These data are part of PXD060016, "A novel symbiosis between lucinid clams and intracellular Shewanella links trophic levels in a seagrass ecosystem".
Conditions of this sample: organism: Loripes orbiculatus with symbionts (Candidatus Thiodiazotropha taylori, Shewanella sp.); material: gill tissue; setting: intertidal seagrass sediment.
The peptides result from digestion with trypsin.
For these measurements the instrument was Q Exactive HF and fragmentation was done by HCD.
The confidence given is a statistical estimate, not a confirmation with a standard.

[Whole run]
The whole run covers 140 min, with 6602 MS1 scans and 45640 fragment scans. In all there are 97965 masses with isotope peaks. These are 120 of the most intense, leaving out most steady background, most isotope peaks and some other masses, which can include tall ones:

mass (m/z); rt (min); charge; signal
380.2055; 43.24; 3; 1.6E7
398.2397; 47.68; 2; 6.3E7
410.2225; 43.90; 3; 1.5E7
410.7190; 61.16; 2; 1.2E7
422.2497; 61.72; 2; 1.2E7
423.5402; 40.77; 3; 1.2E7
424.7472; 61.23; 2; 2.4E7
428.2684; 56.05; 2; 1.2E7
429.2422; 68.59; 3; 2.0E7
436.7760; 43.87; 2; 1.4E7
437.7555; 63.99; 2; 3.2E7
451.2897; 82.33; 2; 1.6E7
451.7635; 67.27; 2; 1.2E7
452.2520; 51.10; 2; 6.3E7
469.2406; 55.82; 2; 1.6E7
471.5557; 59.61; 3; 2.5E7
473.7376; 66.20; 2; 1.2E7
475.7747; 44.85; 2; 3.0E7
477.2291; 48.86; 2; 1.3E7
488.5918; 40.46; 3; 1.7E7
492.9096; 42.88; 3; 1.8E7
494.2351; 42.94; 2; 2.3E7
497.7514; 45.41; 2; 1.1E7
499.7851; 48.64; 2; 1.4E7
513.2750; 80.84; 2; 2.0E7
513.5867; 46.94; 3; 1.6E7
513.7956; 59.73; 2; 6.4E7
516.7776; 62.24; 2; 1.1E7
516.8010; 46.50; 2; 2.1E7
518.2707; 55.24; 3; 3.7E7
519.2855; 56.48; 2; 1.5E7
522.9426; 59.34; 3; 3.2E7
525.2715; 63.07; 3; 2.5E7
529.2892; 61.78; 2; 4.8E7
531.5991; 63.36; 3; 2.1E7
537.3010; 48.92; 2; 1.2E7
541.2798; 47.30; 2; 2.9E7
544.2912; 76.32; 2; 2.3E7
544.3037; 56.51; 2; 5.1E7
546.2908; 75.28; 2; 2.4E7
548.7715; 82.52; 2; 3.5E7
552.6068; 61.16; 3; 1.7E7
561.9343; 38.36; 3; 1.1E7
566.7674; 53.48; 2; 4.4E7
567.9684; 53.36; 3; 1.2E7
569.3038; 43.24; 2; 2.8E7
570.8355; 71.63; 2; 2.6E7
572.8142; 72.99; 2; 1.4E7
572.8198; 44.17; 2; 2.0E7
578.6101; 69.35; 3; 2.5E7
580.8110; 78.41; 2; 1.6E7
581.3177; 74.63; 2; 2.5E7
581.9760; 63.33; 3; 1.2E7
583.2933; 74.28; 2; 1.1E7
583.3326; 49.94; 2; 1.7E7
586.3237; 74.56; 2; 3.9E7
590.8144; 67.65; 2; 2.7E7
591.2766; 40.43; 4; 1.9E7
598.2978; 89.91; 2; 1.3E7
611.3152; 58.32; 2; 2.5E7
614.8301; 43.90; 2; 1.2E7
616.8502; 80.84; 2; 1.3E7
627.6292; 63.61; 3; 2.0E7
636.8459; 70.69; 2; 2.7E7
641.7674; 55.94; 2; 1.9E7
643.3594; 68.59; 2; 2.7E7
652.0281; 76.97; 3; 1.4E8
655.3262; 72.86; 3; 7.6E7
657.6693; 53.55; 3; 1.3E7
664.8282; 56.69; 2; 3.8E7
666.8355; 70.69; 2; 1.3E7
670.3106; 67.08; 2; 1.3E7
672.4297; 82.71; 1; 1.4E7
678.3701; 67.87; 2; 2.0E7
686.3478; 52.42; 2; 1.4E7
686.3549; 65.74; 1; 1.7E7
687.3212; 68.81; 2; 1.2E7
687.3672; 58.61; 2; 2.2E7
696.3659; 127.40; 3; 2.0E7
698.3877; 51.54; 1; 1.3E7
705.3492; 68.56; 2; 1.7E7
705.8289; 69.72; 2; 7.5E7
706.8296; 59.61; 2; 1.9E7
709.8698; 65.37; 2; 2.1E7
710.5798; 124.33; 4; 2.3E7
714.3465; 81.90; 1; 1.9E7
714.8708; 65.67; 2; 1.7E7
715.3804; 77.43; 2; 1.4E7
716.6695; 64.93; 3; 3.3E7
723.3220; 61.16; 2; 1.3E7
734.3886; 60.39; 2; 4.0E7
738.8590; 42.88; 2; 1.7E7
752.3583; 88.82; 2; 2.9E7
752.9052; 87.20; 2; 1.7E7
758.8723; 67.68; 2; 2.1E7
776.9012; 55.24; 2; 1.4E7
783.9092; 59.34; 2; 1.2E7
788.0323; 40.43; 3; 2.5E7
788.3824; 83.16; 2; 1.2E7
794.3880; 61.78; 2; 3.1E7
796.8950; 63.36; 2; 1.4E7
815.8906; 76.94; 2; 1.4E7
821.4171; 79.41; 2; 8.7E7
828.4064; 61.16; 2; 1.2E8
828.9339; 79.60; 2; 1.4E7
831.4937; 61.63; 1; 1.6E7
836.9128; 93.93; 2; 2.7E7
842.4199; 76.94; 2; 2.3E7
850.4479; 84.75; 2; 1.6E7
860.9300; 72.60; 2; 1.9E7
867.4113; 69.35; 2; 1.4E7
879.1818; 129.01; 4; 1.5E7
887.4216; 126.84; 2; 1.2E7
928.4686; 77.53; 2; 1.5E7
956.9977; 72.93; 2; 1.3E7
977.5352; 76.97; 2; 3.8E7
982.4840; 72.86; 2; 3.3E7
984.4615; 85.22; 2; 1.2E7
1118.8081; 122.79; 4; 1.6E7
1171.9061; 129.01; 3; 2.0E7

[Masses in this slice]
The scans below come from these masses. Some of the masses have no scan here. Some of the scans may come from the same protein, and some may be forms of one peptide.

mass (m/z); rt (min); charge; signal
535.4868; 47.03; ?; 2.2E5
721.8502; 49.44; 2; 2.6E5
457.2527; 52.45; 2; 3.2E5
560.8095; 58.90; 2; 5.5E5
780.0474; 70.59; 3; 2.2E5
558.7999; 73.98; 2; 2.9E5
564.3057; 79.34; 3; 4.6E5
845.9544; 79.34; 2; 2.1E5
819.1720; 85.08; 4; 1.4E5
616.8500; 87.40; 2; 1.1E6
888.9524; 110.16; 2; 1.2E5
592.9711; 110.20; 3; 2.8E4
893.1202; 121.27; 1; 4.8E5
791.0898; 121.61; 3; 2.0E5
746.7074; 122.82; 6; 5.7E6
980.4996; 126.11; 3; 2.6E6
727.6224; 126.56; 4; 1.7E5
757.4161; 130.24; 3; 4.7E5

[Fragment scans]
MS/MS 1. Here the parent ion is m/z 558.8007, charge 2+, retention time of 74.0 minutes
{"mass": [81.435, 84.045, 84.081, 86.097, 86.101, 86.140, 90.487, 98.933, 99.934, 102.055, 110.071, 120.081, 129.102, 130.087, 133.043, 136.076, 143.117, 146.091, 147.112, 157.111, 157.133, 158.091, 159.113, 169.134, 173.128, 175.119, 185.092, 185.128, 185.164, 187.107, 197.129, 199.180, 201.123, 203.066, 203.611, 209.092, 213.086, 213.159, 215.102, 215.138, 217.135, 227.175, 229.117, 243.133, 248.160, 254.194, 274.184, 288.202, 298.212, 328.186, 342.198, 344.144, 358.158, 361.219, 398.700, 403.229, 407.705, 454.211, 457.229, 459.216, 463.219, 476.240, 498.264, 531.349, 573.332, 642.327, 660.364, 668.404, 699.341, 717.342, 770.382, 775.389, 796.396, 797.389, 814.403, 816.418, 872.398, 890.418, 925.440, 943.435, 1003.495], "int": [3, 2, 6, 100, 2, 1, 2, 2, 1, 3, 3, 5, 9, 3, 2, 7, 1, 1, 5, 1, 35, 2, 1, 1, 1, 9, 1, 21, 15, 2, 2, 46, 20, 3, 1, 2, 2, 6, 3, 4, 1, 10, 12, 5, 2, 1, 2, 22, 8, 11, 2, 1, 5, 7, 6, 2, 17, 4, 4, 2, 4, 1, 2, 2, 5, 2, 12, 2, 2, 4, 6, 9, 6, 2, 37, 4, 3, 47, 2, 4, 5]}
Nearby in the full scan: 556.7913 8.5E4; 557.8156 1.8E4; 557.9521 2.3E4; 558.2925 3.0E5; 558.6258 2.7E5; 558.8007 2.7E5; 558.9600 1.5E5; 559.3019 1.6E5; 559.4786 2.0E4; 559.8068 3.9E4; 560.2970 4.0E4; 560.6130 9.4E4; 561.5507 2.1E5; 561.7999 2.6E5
Top candidate: LIDDSGLDIR
Posterior probability: 98%
Other candidates: n/a
Fragment assignments: y1 = 175.119, y2 = 288.202, y3 = 403.229, y5 = 573.332, y6 = 660.364, y7 = 775.389, y8 = 890.418, y9 = 1003.495, b2 = 227.175, b3 = 342.198, b4 = 457.229, y1-NH3 = 158.091, y8-H2O = 872.398, a2 = 199.180, internal ID-CO = 201.123, internal DS = 203.066, internal ID = 229.117, internal IDD = 344.144, immonium L/I = 86.097

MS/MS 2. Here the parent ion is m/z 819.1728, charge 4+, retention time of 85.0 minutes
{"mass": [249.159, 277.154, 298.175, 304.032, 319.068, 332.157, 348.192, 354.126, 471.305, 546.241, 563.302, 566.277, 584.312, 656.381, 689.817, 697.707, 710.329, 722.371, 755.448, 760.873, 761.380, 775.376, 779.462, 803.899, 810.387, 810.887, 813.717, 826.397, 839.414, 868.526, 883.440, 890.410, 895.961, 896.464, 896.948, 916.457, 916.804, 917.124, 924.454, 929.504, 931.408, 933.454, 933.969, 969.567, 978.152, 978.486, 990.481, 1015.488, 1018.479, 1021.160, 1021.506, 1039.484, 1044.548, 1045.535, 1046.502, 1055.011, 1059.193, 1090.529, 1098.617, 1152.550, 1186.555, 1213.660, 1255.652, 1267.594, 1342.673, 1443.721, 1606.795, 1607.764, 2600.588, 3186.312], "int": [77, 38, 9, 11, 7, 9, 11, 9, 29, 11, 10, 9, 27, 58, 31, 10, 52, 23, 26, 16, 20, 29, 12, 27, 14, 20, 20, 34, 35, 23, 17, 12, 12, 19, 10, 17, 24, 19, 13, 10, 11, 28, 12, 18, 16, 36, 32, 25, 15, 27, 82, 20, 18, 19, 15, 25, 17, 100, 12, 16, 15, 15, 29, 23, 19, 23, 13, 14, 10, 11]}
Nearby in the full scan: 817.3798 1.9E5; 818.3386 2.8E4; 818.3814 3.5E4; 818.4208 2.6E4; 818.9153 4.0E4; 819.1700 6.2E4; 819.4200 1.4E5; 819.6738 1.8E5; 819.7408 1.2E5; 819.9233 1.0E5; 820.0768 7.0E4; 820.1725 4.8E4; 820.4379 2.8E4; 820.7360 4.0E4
Top candidate: VLENAEGDRTTPSIIAYTEDETLVGQPAKR
Posterior probability: 99%
Other candidates: n/a
Fragment assignments: y4 = 471.305, y6 = 656.381, y7 = 755.448, y8 = 868.526, y9 = 969.567, y10 = 1098.617, y11 = 1213.660, y12 = 1342.673, y13 = 1443.721, y13++ = 722.371, y14 = 1606.795, y14++ = 803.899, y15++ = 839.414, y16++ = 895.961, y19++ = 1044.548, y25+++ = 916.457, y27+++ = 978.152, y28+++ = 1021.160, b11 = 1186.555, internal PSI = 298.175, y16++ isotope = 896.464, y27+++ isotope = 978.486

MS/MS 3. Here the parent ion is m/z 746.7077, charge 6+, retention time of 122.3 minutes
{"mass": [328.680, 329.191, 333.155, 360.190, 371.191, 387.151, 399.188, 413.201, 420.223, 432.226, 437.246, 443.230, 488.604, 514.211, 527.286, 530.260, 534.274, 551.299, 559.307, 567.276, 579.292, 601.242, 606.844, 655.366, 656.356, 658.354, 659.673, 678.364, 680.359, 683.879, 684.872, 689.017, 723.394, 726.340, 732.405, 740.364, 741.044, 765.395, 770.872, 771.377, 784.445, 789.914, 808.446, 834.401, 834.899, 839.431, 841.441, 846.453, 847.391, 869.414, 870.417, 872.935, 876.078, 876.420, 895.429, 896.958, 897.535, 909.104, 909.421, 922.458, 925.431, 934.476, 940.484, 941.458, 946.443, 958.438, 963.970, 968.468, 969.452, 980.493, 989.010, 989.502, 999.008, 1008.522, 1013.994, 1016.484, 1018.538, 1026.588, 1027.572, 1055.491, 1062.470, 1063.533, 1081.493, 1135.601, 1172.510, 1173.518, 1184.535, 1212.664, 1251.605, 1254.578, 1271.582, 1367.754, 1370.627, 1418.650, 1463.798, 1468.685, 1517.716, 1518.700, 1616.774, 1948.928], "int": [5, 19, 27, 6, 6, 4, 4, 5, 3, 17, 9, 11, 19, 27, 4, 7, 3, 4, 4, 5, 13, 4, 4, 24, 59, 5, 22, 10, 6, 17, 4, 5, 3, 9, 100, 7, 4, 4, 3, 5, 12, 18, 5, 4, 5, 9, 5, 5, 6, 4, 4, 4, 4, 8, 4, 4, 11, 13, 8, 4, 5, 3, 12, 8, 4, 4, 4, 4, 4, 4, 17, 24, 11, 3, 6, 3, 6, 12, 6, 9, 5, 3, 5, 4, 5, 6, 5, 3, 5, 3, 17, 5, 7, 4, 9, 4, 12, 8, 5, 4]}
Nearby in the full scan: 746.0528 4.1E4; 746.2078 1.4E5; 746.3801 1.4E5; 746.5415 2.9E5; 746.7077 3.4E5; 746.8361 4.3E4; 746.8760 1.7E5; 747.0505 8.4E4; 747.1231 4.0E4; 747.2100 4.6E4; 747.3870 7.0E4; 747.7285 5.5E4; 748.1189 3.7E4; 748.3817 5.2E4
Top candidate: no confident match

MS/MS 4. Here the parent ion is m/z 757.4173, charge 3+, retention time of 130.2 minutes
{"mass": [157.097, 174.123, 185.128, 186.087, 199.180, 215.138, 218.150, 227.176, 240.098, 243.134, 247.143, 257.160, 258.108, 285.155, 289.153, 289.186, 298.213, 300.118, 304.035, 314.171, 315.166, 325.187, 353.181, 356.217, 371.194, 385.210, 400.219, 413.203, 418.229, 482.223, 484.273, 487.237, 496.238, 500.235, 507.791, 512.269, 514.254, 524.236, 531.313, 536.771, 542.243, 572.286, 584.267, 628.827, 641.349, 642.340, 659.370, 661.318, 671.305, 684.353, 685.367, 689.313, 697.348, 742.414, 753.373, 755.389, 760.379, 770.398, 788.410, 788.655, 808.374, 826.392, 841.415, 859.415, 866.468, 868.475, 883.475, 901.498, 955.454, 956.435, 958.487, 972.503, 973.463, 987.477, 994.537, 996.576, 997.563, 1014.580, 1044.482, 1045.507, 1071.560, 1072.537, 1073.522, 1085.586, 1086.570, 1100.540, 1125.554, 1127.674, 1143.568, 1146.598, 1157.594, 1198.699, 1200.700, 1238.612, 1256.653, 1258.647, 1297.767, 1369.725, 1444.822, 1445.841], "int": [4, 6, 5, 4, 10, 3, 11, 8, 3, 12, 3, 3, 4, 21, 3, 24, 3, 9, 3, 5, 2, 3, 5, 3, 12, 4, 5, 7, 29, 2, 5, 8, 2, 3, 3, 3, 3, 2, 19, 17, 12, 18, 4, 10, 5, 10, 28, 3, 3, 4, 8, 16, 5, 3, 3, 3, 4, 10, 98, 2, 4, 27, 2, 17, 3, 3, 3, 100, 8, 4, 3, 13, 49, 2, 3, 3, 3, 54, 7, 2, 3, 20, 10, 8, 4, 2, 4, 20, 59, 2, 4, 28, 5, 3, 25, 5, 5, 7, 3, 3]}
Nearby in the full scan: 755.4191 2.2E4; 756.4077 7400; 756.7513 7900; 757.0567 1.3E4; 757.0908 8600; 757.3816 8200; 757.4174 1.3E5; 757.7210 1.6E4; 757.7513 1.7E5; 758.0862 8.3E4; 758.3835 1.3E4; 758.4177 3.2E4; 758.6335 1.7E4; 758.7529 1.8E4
Top candidate: VGQPSDLEFVALLLEQIEAAK
Posterior probability: 99%
Other candidates: n/a
Fragment assignments: y2 = 218.150, y3 = 289.186, y4 = 418.229, y5 = 531.313, y6 = 659.370, y7 = 788.410, y8 = 901.498, y9 = 1014.580, y9++ = 507.791, y10 = 1127.674, y11 = 1198.699, y12 = 1297.767, y13 = 1444.822, b2 = 157.097, b3 = 285.155, b6 = 584.267, b7 = 697.348, b8 = 826.392, b9 = 973.463, b10 = 1072.537, b11 = 1143.568, b12 = 1256.653, b13 = 1369.725, y4-H2O = 400.219, y6-NH3 = 642.340, y7-H2O = 770.398, y8-H2O = 883.475, y9-H2O = 996.576, y9-NH3 = 997.563, b8-H2O = 808.374, b9-H2O = 955.454, b9-NH3 = 956.435, b11-H2O = 1125.554, a3 = 257.160, internal AL = 185.128, internal GQ = 186.087, internal LL-CO = 199.180, internal LE-CO = 215.138, internal LL = 227.176, internal EQ-H2O = 240.098, internal LE = 243.134, internal FV = 247.143, internal EQ = 258.108, internal ALL = 298.213, internal PSD = 300.118, internal IEA = 314.171, internal LEQ-H2O = 353.181, internal LLE = 356.217, internal LEQ = 371.194, internal IEAA = 385.210, internal PSDL = 413.203, internal LLEQ = 484.273, internal EQIE = 500.235, internal PSDLE = 542.243, internal PSDLEF = 689.313

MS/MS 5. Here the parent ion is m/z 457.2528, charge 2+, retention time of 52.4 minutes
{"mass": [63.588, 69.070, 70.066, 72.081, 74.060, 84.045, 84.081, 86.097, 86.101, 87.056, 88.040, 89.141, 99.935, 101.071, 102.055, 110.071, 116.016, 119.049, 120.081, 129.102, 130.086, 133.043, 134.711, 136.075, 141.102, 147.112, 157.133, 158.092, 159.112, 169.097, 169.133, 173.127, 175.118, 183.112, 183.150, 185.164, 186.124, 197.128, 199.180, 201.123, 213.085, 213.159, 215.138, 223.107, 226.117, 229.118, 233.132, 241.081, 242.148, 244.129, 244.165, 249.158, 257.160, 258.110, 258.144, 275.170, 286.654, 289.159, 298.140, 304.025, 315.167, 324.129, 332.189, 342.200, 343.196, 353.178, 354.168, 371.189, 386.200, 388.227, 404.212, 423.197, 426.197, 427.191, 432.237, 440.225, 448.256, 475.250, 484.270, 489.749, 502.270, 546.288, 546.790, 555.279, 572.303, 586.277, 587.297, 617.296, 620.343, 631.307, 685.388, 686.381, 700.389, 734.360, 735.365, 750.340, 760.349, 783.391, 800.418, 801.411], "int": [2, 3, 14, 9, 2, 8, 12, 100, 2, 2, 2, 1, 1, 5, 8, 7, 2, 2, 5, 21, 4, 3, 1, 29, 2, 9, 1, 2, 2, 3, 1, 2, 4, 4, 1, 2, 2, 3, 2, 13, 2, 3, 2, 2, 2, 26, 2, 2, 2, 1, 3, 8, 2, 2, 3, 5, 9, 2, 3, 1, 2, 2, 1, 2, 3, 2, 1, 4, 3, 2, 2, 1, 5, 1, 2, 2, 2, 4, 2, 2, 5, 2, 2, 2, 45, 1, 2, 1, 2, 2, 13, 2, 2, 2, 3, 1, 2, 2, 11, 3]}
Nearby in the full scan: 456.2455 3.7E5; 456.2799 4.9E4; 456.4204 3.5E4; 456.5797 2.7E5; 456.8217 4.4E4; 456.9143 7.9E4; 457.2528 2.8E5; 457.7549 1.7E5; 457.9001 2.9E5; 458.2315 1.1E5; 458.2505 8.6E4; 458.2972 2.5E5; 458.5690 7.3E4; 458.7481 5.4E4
Top candidate: IDLPAEQK
Posterior probability: 99%
Other candidates: n/a
Fragment assignments: y1 = 147.112, y2 = 275.170, y3 = 404.212, y4 = 475.250, y5 = 572.303, y5++ = 286.654, y6 = 685.388, y6++ = 343.196, y7 = 800.418, b2 = 229.118, b3 = 342.200, y1-H2O = 129.102, y1-NH3 = 130.086, y2-H2O = 257.160, y2-NH3 = 258.144, y3-H2O = 386.200, y5-NH3 = 555.279, y7-NH3 = 783.391, a2 = 201.123, internal PA-CO = 141.102, internal PA = 169.097, internal EQ = 258.110, internal PAE = 298.140, internal PAEQ = 426.197, immonium P = 70.066, immonium E-H2O = 84.045, immonium K-NH3 = 84.081, immonium L/I = 86.097, immonium D = 88.040, immonium Q = 101.071, immonium E = 102.055

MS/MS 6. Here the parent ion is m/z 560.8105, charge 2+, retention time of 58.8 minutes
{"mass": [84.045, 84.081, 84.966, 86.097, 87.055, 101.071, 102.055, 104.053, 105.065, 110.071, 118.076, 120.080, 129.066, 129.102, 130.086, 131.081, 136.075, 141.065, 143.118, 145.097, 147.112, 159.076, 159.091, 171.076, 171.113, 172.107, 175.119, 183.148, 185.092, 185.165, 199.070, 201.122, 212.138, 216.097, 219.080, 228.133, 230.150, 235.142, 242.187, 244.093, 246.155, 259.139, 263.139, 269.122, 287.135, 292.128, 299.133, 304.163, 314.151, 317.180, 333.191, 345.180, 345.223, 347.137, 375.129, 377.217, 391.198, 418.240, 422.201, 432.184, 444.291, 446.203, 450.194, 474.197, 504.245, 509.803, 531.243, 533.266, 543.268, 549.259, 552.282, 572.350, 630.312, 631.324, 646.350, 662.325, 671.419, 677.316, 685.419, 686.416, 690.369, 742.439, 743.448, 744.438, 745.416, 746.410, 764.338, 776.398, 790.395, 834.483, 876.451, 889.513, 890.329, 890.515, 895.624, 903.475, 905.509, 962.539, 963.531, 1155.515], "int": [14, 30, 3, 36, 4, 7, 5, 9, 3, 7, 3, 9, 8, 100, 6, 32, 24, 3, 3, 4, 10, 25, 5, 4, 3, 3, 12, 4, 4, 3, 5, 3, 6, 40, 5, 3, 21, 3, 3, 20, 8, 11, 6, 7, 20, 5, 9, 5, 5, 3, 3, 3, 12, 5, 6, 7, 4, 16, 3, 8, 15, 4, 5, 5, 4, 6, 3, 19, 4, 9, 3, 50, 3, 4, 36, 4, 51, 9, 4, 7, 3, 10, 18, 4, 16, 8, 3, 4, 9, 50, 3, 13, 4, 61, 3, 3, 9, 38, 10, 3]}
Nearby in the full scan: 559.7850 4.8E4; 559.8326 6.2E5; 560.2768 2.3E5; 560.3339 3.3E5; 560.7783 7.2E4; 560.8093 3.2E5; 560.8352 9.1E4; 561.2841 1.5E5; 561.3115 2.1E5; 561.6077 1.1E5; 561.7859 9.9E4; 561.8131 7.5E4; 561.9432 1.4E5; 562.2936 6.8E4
Top candidate: SAGAYVQVVAR
Posterior probability: 99%
Other candidates: n/a
Fragment assignments: y1 = 175.119, y2 = 246.155, y3 = 345.223, y4 = 444.291, y5 = 572.350, y6 = 671.419, y7 = 834.483, y8 = 905.509, y9 = 962.539, b2 = 159.076, b3 = 216.097, b4 = 287.135, b5 = 450.194, b6 = 549.259, b7 = 677.316, b8 = 776.398, b2-H2O = 141.065, b4-H2O = 269.122, b5-H2O = 432.184, a2 = 131.081, a4 = 259.139, a5 = 422.201, internal GAY = 292.128, internal YVQ = 391.198, immonium Q-NH3 = 84.045, immonium Q = 101.071, immonium Y = 136.075

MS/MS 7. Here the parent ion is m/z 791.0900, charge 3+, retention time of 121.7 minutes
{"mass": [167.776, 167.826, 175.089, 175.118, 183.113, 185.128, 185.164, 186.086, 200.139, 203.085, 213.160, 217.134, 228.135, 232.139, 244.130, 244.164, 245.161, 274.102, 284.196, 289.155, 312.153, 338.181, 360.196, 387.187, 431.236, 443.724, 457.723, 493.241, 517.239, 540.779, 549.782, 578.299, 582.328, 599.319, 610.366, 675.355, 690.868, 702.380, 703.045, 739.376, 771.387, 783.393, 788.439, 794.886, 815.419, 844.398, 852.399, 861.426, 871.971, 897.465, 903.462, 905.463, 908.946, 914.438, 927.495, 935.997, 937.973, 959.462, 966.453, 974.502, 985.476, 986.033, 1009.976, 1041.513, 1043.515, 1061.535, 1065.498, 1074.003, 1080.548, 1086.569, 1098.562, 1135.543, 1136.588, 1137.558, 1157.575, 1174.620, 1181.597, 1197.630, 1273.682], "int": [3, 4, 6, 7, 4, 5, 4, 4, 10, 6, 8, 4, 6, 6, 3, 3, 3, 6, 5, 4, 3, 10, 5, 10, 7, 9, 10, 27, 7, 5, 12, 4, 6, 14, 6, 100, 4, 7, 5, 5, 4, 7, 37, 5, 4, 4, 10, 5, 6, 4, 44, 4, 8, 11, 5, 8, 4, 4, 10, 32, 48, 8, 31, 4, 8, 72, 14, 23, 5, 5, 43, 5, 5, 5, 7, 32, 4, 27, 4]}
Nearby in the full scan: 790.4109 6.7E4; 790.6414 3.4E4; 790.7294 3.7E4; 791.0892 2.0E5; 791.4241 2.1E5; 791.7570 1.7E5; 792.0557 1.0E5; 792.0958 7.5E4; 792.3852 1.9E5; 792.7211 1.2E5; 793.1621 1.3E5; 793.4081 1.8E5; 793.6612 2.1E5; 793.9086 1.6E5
Top candidate: no confident match

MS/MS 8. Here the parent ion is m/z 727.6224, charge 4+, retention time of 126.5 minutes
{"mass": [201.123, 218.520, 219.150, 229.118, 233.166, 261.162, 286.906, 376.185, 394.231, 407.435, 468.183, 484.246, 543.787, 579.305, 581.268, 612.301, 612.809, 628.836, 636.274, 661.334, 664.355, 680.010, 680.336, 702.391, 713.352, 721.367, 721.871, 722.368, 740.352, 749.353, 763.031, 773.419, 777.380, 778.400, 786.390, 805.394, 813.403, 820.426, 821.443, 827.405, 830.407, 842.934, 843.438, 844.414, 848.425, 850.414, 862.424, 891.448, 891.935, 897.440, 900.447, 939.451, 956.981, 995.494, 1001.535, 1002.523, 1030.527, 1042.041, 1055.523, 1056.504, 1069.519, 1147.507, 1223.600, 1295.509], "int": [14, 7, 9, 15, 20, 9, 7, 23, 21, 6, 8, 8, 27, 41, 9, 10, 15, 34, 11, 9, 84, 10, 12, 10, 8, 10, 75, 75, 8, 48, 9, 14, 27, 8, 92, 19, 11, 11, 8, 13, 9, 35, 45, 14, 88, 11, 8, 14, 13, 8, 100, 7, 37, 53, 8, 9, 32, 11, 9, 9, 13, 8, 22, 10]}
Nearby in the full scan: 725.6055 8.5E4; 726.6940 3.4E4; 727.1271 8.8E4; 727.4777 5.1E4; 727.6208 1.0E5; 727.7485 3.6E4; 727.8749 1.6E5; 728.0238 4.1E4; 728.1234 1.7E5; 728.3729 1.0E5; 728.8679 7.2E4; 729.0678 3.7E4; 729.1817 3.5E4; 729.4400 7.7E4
Top candidate: APHSGADLVFIDLEDAVAPSDKEQARR
Posterior probability: 99%
Other candidates: n/a
Fragment assignments: y6++ = 394.231, y9++ = 543.787, y10++ = 579.305, y11++ = 628.836, y12++ = 664.355, y13++ = 721.871, y14++ = 786.390, y15++ = 842.934, y16++ = 900.447, y17++ = 956.981, y18++ = 1030.527, b7 = 636.274, b8 = 749.353, b9 = 848.425, b10 = 995.494, b12 = 1223.600, b12++ = 612.301, y13-NH3++ = 713.352, y14-H2O++ = 777.380, y16-H2O++ = 891.448, y16-NH3++ = 891.935, b9-H2O = 830.407, a8 = 721.367, a9 = 820.426, internal DL-CO = 201.123, internal DL = 229.118, internal FID = 376.185, y13++ isotope = 722.368, y15++ isotope = 843.438

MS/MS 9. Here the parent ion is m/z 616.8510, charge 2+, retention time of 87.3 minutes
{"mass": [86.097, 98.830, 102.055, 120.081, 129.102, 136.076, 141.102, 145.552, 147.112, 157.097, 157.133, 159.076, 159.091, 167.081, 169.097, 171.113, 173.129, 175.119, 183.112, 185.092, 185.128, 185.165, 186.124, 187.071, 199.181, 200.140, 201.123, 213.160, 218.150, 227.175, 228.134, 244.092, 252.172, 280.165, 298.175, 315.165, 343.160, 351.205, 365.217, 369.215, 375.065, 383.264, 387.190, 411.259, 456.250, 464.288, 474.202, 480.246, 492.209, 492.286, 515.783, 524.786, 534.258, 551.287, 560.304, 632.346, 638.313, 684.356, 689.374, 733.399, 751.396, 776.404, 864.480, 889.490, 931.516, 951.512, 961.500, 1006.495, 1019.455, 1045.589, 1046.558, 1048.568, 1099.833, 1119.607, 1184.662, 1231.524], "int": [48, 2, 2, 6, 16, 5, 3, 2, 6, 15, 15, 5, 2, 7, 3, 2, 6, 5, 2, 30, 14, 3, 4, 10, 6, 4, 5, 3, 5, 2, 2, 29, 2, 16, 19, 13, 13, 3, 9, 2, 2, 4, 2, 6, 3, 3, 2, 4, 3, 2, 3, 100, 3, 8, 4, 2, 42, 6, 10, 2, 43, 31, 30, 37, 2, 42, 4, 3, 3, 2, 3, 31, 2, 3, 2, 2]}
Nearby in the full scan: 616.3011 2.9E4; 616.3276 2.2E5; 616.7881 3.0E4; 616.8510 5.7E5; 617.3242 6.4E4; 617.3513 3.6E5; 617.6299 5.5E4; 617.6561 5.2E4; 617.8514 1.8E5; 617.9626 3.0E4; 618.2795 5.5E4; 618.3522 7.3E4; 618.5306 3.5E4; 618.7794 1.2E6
Top candidate: IAPSILSADFAK
Posterior probability: 99%
Other candidates: n/a
Fragment assignments: y1 = 147.112, y2 = 218.150, y3 = 365.217, y4 = 480.246, y5 = 551.287, y6 = 638.313, y7 = 751.396, y8 = 864.480, y9 = 951.512, y10 = 1048.568, y10++ = 524.786, y11 = 1119.607, y11++ = 560.304, b2 = 185.128, b4 = 369.215, y1-H2O = 129.102, y2-H2O = 200.140, y2-NH3 = 201.123, y5-NH3 = 534.258, y10-H2O++ = 515.783, b4-H2O = 351.205, b5-H2O = 464.288, a2 = 157.133, internal AP-CO = 141.102, internal PS-CO = 157.097, internal SA = 159.076, internal PS-H2O = 167.081, internal AP = 169.097, internal PS = 185.092, internal AD = 187.071, internal IL-CO = 199.181, internal IL = 227.175, internal PSI-H2O = 280.165, internal PSI = 298.175, internal PSIL = 411.259, immonium L/I = 86.097, immonium F = 120.081

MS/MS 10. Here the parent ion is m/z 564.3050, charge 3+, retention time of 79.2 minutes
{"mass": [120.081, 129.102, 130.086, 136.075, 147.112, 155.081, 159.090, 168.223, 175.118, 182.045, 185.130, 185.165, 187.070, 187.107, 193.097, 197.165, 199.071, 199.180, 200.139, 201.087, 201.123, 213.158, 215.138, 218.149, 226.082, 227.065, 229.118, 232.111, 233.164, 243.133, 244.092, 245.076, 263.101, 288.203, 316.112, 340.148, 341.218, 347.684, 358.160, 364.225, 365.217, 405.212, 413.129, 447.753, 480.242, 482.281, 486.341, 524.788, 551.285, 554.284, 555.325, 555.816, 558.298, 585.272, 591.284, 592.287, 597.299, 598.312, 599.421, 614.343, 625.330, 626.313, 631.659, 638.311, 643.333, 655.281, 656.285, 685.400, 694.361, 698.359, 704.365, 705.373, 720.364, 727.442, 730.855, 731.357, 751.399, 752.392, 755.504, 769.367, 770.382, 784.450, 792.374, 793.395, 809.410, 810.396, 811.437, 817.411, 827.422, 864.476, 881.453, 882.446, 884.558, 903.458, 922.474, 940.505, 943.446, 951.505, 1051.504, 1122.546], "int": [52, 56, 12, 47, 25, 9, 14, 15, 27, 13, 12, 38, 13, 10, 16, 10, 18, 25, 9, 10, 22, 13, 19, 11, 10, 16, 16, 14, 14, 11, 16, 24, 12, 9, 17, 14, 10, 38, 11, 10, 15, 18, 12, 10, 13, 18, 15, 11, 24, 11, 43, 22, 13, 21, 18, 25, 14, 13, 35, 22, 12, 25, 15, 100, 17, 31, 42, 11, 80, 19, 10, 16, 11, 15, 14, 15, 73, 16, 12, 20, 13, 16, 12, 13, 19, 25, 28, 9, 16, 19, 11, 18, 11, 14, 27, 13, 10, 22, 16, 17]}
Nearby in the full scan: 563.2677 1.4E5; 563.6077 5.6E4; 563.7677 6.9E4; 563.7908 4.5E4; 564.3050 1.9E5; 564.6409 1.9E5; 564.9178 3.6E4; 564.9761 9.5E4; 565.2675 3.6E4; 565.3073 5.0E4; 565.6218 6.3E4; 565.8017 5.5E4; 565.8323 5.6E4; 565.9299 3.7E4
Compared with scan 9, the neutral mass is about 458.21 Da heavier. Recurring here: scan 9's y3, y4, y5, y6, y7, y8, y9 and y10++. Moved by the same mass: that scan's b2 to 643.333 (b6 here), b4 to 827.422 (b8 here).
Top candidate: QSDKIAPSILSADFAK
Posterior probability: 95%
Other candidates: n/a
Fragment assignments: y1 = 147.112, y2 = 218.149, y3 = 365.217, y4 = 480.242, y5 = 551.285, y6 = 638.311, y7 = 751.399, y8 = 864.476, y9 = 951.505, y10++ = 524.788, b6 = 643.333, b8 = 827.422, b9 = 940.505, y1-H2O = 129.102, y1-NH3 = 130.086, y2-H2O = 200.139, y2-NH3 = 201.123, y4-NH3++ = 232.111, b2-NH3 = 199.071, b6-H2O = 625.330, b6-NH3 = 626.313, b8-H2O = 809.410, b8-NH3 = 810.396, b8-H2O++ = 405.212, precursor-H2O+++ = 558.298, immonium F = 120.081

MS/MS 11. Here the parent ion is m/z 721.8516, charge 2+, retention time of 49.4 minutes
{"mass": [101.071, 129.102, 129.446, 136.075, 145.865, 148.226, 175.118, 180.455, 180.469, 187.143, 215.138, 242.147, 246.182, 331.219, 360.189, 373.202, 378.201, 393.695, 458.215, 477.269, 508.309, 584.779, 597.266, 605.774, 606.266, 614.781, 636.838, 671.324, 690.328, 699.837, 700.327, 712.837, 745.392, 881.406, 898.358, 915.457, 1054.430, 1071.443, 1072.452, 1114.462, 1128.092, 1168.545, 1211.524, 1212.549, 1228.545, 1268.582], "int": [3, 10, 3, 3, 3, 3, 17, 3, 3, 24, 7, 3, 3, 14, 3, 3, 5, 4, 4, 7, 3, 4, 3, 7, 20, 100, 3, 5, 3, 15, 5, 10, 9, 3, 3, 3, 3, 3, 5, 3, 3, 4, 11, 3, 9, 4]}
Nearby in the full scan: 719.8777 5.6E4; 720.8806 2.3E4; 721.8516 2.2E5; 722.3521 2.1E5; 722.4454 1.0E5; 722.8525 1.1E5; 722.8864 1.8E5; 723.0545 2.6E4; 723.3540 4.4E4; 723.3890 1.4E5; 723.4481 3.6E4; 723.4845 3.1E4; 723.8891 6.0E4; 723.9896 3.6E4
Top candidate: no peptide assigned

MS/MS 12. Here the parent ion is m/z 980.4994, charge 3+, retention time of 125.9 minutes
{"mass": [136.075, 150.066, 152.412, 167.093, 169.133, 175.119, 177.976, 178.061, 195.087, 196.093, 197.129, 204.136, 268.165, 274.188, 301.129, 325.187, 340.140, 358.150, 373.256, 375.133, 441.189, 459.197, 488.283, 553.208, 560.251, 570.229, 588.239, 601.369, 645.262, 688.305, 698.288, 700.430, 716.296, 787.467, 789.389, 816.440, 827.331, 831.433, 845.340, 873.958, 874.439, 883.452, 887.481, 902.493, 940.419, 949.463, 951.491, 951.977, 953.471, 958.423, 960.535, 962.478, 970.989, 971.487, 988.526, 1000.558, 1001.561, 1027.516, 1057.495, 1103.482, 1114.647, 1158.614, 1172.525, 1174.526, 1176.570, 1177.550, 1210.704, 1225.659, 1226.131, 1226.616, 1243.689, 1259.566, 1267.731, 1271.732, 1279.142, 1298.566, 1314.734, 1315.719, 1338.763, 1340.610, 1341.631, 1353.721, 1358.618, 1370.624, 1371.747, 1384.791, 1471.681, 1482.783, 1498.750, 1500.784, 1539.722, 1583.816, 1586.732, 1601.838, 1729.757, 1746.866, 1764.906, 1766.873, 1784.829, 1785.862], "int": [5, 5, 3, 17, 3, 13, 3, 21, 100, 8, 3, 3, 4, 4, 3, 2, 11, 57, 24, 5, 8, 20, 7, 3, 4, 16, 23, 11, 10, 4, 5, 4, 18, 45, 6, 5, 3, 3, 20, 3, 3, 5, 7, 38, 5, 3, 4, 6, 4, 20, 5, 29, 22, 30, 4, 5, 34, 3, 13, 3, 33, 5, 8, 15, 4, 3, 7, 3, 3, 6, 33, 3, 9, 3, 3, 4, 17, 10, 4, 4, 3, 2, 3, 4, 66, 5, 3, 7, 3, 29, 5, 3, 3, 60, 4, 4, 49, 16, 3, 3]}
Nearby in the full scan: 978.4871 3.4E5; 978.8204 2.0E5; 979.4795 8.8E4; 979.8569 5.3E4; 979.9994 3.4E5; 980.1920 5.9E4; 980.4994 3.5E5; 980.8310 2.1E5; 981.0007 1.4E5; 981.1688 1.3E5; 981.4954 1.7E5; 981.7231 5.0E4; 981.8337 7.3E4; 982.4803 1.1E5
Top candidate: AQASTHGVGMYAPVAC[+57.0215]AGPLLAAELDALGK
Posterior probability: 90%
Other candidates: n/a
Fragment assignments: y2 = 204.136, y8 = 816.440, y9 = 887.481, y10 = 1000.558, y12 = 1210.704, y13 = 1267.731, y14 = 1338.763, b10 = 940.419, b11 = 1103.482, b12 = 1174.526, b18 = 1729.757, immonium Y = 136.075
Probable co-eluting peptide: GHYTEGAELVDSVLDVVR/2 at m/z 980.00, with y1 = 175.119, b2 = 195.087, y2 = 274.188, b3 = 358.150, y3 = 373.256, b4 = 459.197, y4 = 488.283, b5 = 588.239, b6 = 645.262, y6 = 700.430, b7 = 716.296, y7 = 787.467, b8 = 845.340, y8 = 902.493, b9 = 958.423, y9 = 1001.561, b10 = 1057.495, y10 = 1114.647, y11 = 1243.689, b13 = 1358.618, y13 = 1371.747, y14 = 1500.784, b15 = 1586.732, y15 = 1601.838

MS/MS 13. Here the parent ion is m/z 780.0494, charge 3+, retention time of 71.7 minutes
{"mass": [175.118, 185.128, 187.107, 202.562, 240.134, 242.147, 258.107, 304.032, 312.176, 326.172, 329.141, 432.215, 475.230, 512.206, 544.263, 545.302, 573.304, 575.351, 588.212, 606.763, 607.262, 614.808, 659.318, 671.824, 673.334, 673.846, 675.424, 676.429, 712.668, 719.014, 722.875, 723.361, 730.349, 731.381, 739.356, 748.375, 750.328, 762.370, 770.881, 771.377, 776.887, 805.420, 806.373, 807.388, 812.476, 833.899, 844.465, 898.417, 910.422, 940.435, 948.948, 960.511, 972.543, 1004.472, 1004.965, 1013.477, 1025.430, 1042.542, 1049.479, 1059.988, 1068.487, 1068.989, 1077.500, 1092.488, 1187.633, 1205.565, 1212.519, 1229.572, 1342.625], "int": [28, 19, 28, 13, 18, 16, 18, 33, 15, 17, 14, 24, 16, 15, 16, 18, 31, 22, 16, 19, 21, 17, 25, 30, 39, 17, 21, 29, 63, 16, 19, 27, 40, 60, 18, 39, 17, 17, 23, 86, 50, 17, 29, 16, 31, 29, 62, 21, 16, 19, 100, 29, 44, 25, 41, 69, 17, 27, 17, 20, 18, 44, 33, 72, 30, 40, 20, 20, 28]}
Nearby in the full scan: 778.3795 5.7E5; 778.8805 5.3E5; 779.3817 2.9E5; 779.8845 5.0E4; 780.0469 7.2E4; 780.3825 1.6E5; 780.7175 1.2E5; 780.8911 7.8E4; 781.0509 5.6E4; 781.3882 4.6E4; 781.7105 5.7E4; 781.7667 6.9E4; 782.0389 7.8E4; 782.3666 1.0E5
Top candidate: no confident match

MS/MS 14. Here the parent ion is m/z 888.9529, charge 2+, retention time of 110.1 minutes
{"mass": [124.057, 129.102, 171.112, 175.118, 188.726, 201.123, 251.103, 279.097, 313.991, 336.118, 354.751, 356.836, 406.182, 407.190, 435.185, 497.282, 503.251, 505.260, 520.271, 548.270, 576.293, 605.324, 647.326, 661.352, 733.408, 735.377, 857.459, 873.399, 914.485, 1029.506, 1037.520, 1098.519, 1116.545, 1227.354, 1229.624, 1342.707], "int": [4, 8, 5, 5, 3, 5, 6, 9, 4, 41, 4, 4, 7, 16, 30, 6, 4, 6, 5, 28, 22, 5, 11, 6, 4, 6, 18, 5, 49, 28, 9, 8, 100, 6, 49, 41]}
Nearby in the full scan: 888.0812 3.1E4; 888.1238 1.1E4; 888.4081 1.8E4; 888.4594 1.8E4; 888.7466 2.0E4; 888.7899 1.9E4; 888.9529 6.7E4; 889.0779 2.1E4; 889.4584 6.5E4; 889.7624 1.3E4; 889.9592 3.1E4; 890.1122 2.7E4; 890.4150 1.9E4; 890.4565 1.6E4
Top candidate: DYGVLISDGPLAGIC[+57.0215]AR
Posterior probability: 99%
Other candidates: n/a
Fragment assignments: y1 = 175.118, y3 = 406.182, y5 = 576.293, y6 = 647.326, y8 = 857.459, y9 = 914.485, y10 = 1029.506, y11 = 1116.545, y12 = 1229.624, y13 = 1342.707, b2 = 279.097, b3 = 336.118, b4 = 435.185, b5 = 548.270, b6 = 661.352, y11-H2O = 1098.519, a2 = 251.103, a4 = 407.190, a5 = 520.271, internal GI = 171.112, internal IS = 201.123

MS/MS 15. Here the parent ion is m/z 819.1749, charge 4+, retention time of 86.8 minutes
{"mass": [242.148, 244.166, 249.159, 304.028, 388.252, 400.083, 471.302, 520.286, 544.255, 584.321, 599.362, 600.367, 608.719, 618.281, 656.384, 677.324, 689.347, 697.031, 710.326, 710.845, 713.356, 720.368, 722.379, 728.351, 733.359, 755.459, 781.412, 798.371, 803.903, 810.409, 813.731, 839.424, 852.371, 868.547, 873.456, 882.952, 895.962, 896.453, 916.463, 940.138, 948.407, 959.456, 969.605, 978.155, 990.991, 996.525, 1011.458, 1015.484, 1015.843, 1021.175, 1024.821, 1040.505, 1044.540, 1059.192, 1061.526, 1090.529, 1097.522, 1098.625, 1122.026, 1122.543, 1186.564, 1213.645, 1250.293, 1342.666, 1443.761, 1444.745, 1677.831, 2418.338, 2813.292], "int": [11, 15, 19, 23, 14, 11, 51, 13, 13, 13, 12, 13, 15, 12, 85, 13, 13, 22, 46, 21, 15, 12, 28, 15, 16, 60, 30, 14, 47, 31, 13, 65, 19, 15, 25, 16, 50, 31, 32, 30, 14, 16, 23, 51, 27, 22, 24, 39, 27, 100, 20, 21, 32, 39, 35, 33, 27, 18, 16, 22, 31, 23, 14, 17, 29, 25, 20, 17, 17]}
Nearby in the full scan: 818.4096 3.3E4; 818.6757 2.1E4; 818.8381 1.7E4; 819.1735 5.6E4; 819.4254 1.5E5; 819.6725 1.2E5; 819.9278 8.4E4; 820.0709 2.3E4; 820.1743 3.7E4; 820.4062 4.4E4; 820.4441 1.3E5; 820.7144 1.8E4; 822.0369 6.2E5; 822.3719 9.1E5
The same precursor as scan 2, but 2 min later. Recurring here: that scan's y13++, y14++, y15++, y16++, y19++, y25+++, y27+++ and y28+++.
Top candidate: VLENAEGDRTTPSIIAYTEDETLVGQPAKR
Posterior probability: 99%
Other candidates: n/a
Fragment assignments: y4 = 471.302, y5 = 599.362, y6 = 656.384, y7 = 755.459, y8 = 868.547, y10 = 1098.625, y11 = 1213.645, y13 = 1443.761, y13++ = 722.379, y14++ = 803.903, y15 = 1677.831, y15++ = 839.424, y16++ = 895.962, y19++ = 1044.540, y24+++ = 873.456, y25+++ = 916.463, y26+++ = 940.138, y27+++ = 978.155, y28+++ = 1021.175, b7 = 713.356, b11 = 1186.564, b13-NH3++ = 677.324, b14-H2O++ = 733.359

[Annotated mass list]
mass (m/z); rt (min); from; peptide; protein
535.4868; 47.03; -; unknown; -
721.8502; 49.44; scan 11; unknown; -
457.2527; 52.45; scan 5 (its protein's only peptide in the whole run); IDLPAEQK; Copper chaperone PCu(A)C (A0A9E4U1L6) (rests on one peptide)
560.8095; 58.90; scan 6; SAGAYVQVVAR; rplB
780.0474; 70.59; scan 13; unknown; -
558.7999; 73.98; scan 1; LIDDSGLDIR; rpe
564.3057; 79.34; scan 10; QSDKIAPSILSADFAK; rpe
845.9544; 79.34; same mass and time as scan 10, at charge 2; QSDKIAPSILSADFAK; rpe
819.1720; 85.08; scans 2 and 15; VLENAEGDRTTPSIIAYTEDETLVGQPAKR; -
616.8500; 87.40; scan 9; IAPSILSADFAK; rpe
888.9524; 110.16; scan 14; DYGVLISDGPLAGIC[+57.0215]AR; tpx
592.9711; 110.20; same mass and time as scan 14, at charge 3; DYGVLISDGPLAGIC[+57.0215]AR; tpx
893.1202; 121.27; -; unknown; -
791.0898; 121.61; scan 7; unknown; -
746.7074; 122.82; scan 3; unknown; -
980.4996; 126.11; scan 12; AQASTHGVGMYAPVAC[+57.0215]AGPLLAAELDALGK; -
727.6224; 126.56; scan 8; APHSGADLVFIDLEDAVAPSDKEQARR; CoA ester lyase (A0A9E4P826)
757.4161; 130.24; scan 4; VGQPSDLEFVALLLEQIEAAK; CoA ester lyase (A0A9E4P826)

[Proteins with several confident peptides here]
- Scans 1, 9 and 10: 3 peptides of Ribulose-phosphate 3-epimerase (rpe, A0A944M647, Candidatus Thiodiazotropha). These scans cover residues 4-19 and 166-175 of its 230 residues.
- Scans 4 and 8: 2 peptides of CoA ester lyase (JAZ07_19620, A0A9E4P826, Candidatus Thiodiazotropha). These scans cover residues 25-51 and 102-122 of its 326 residues.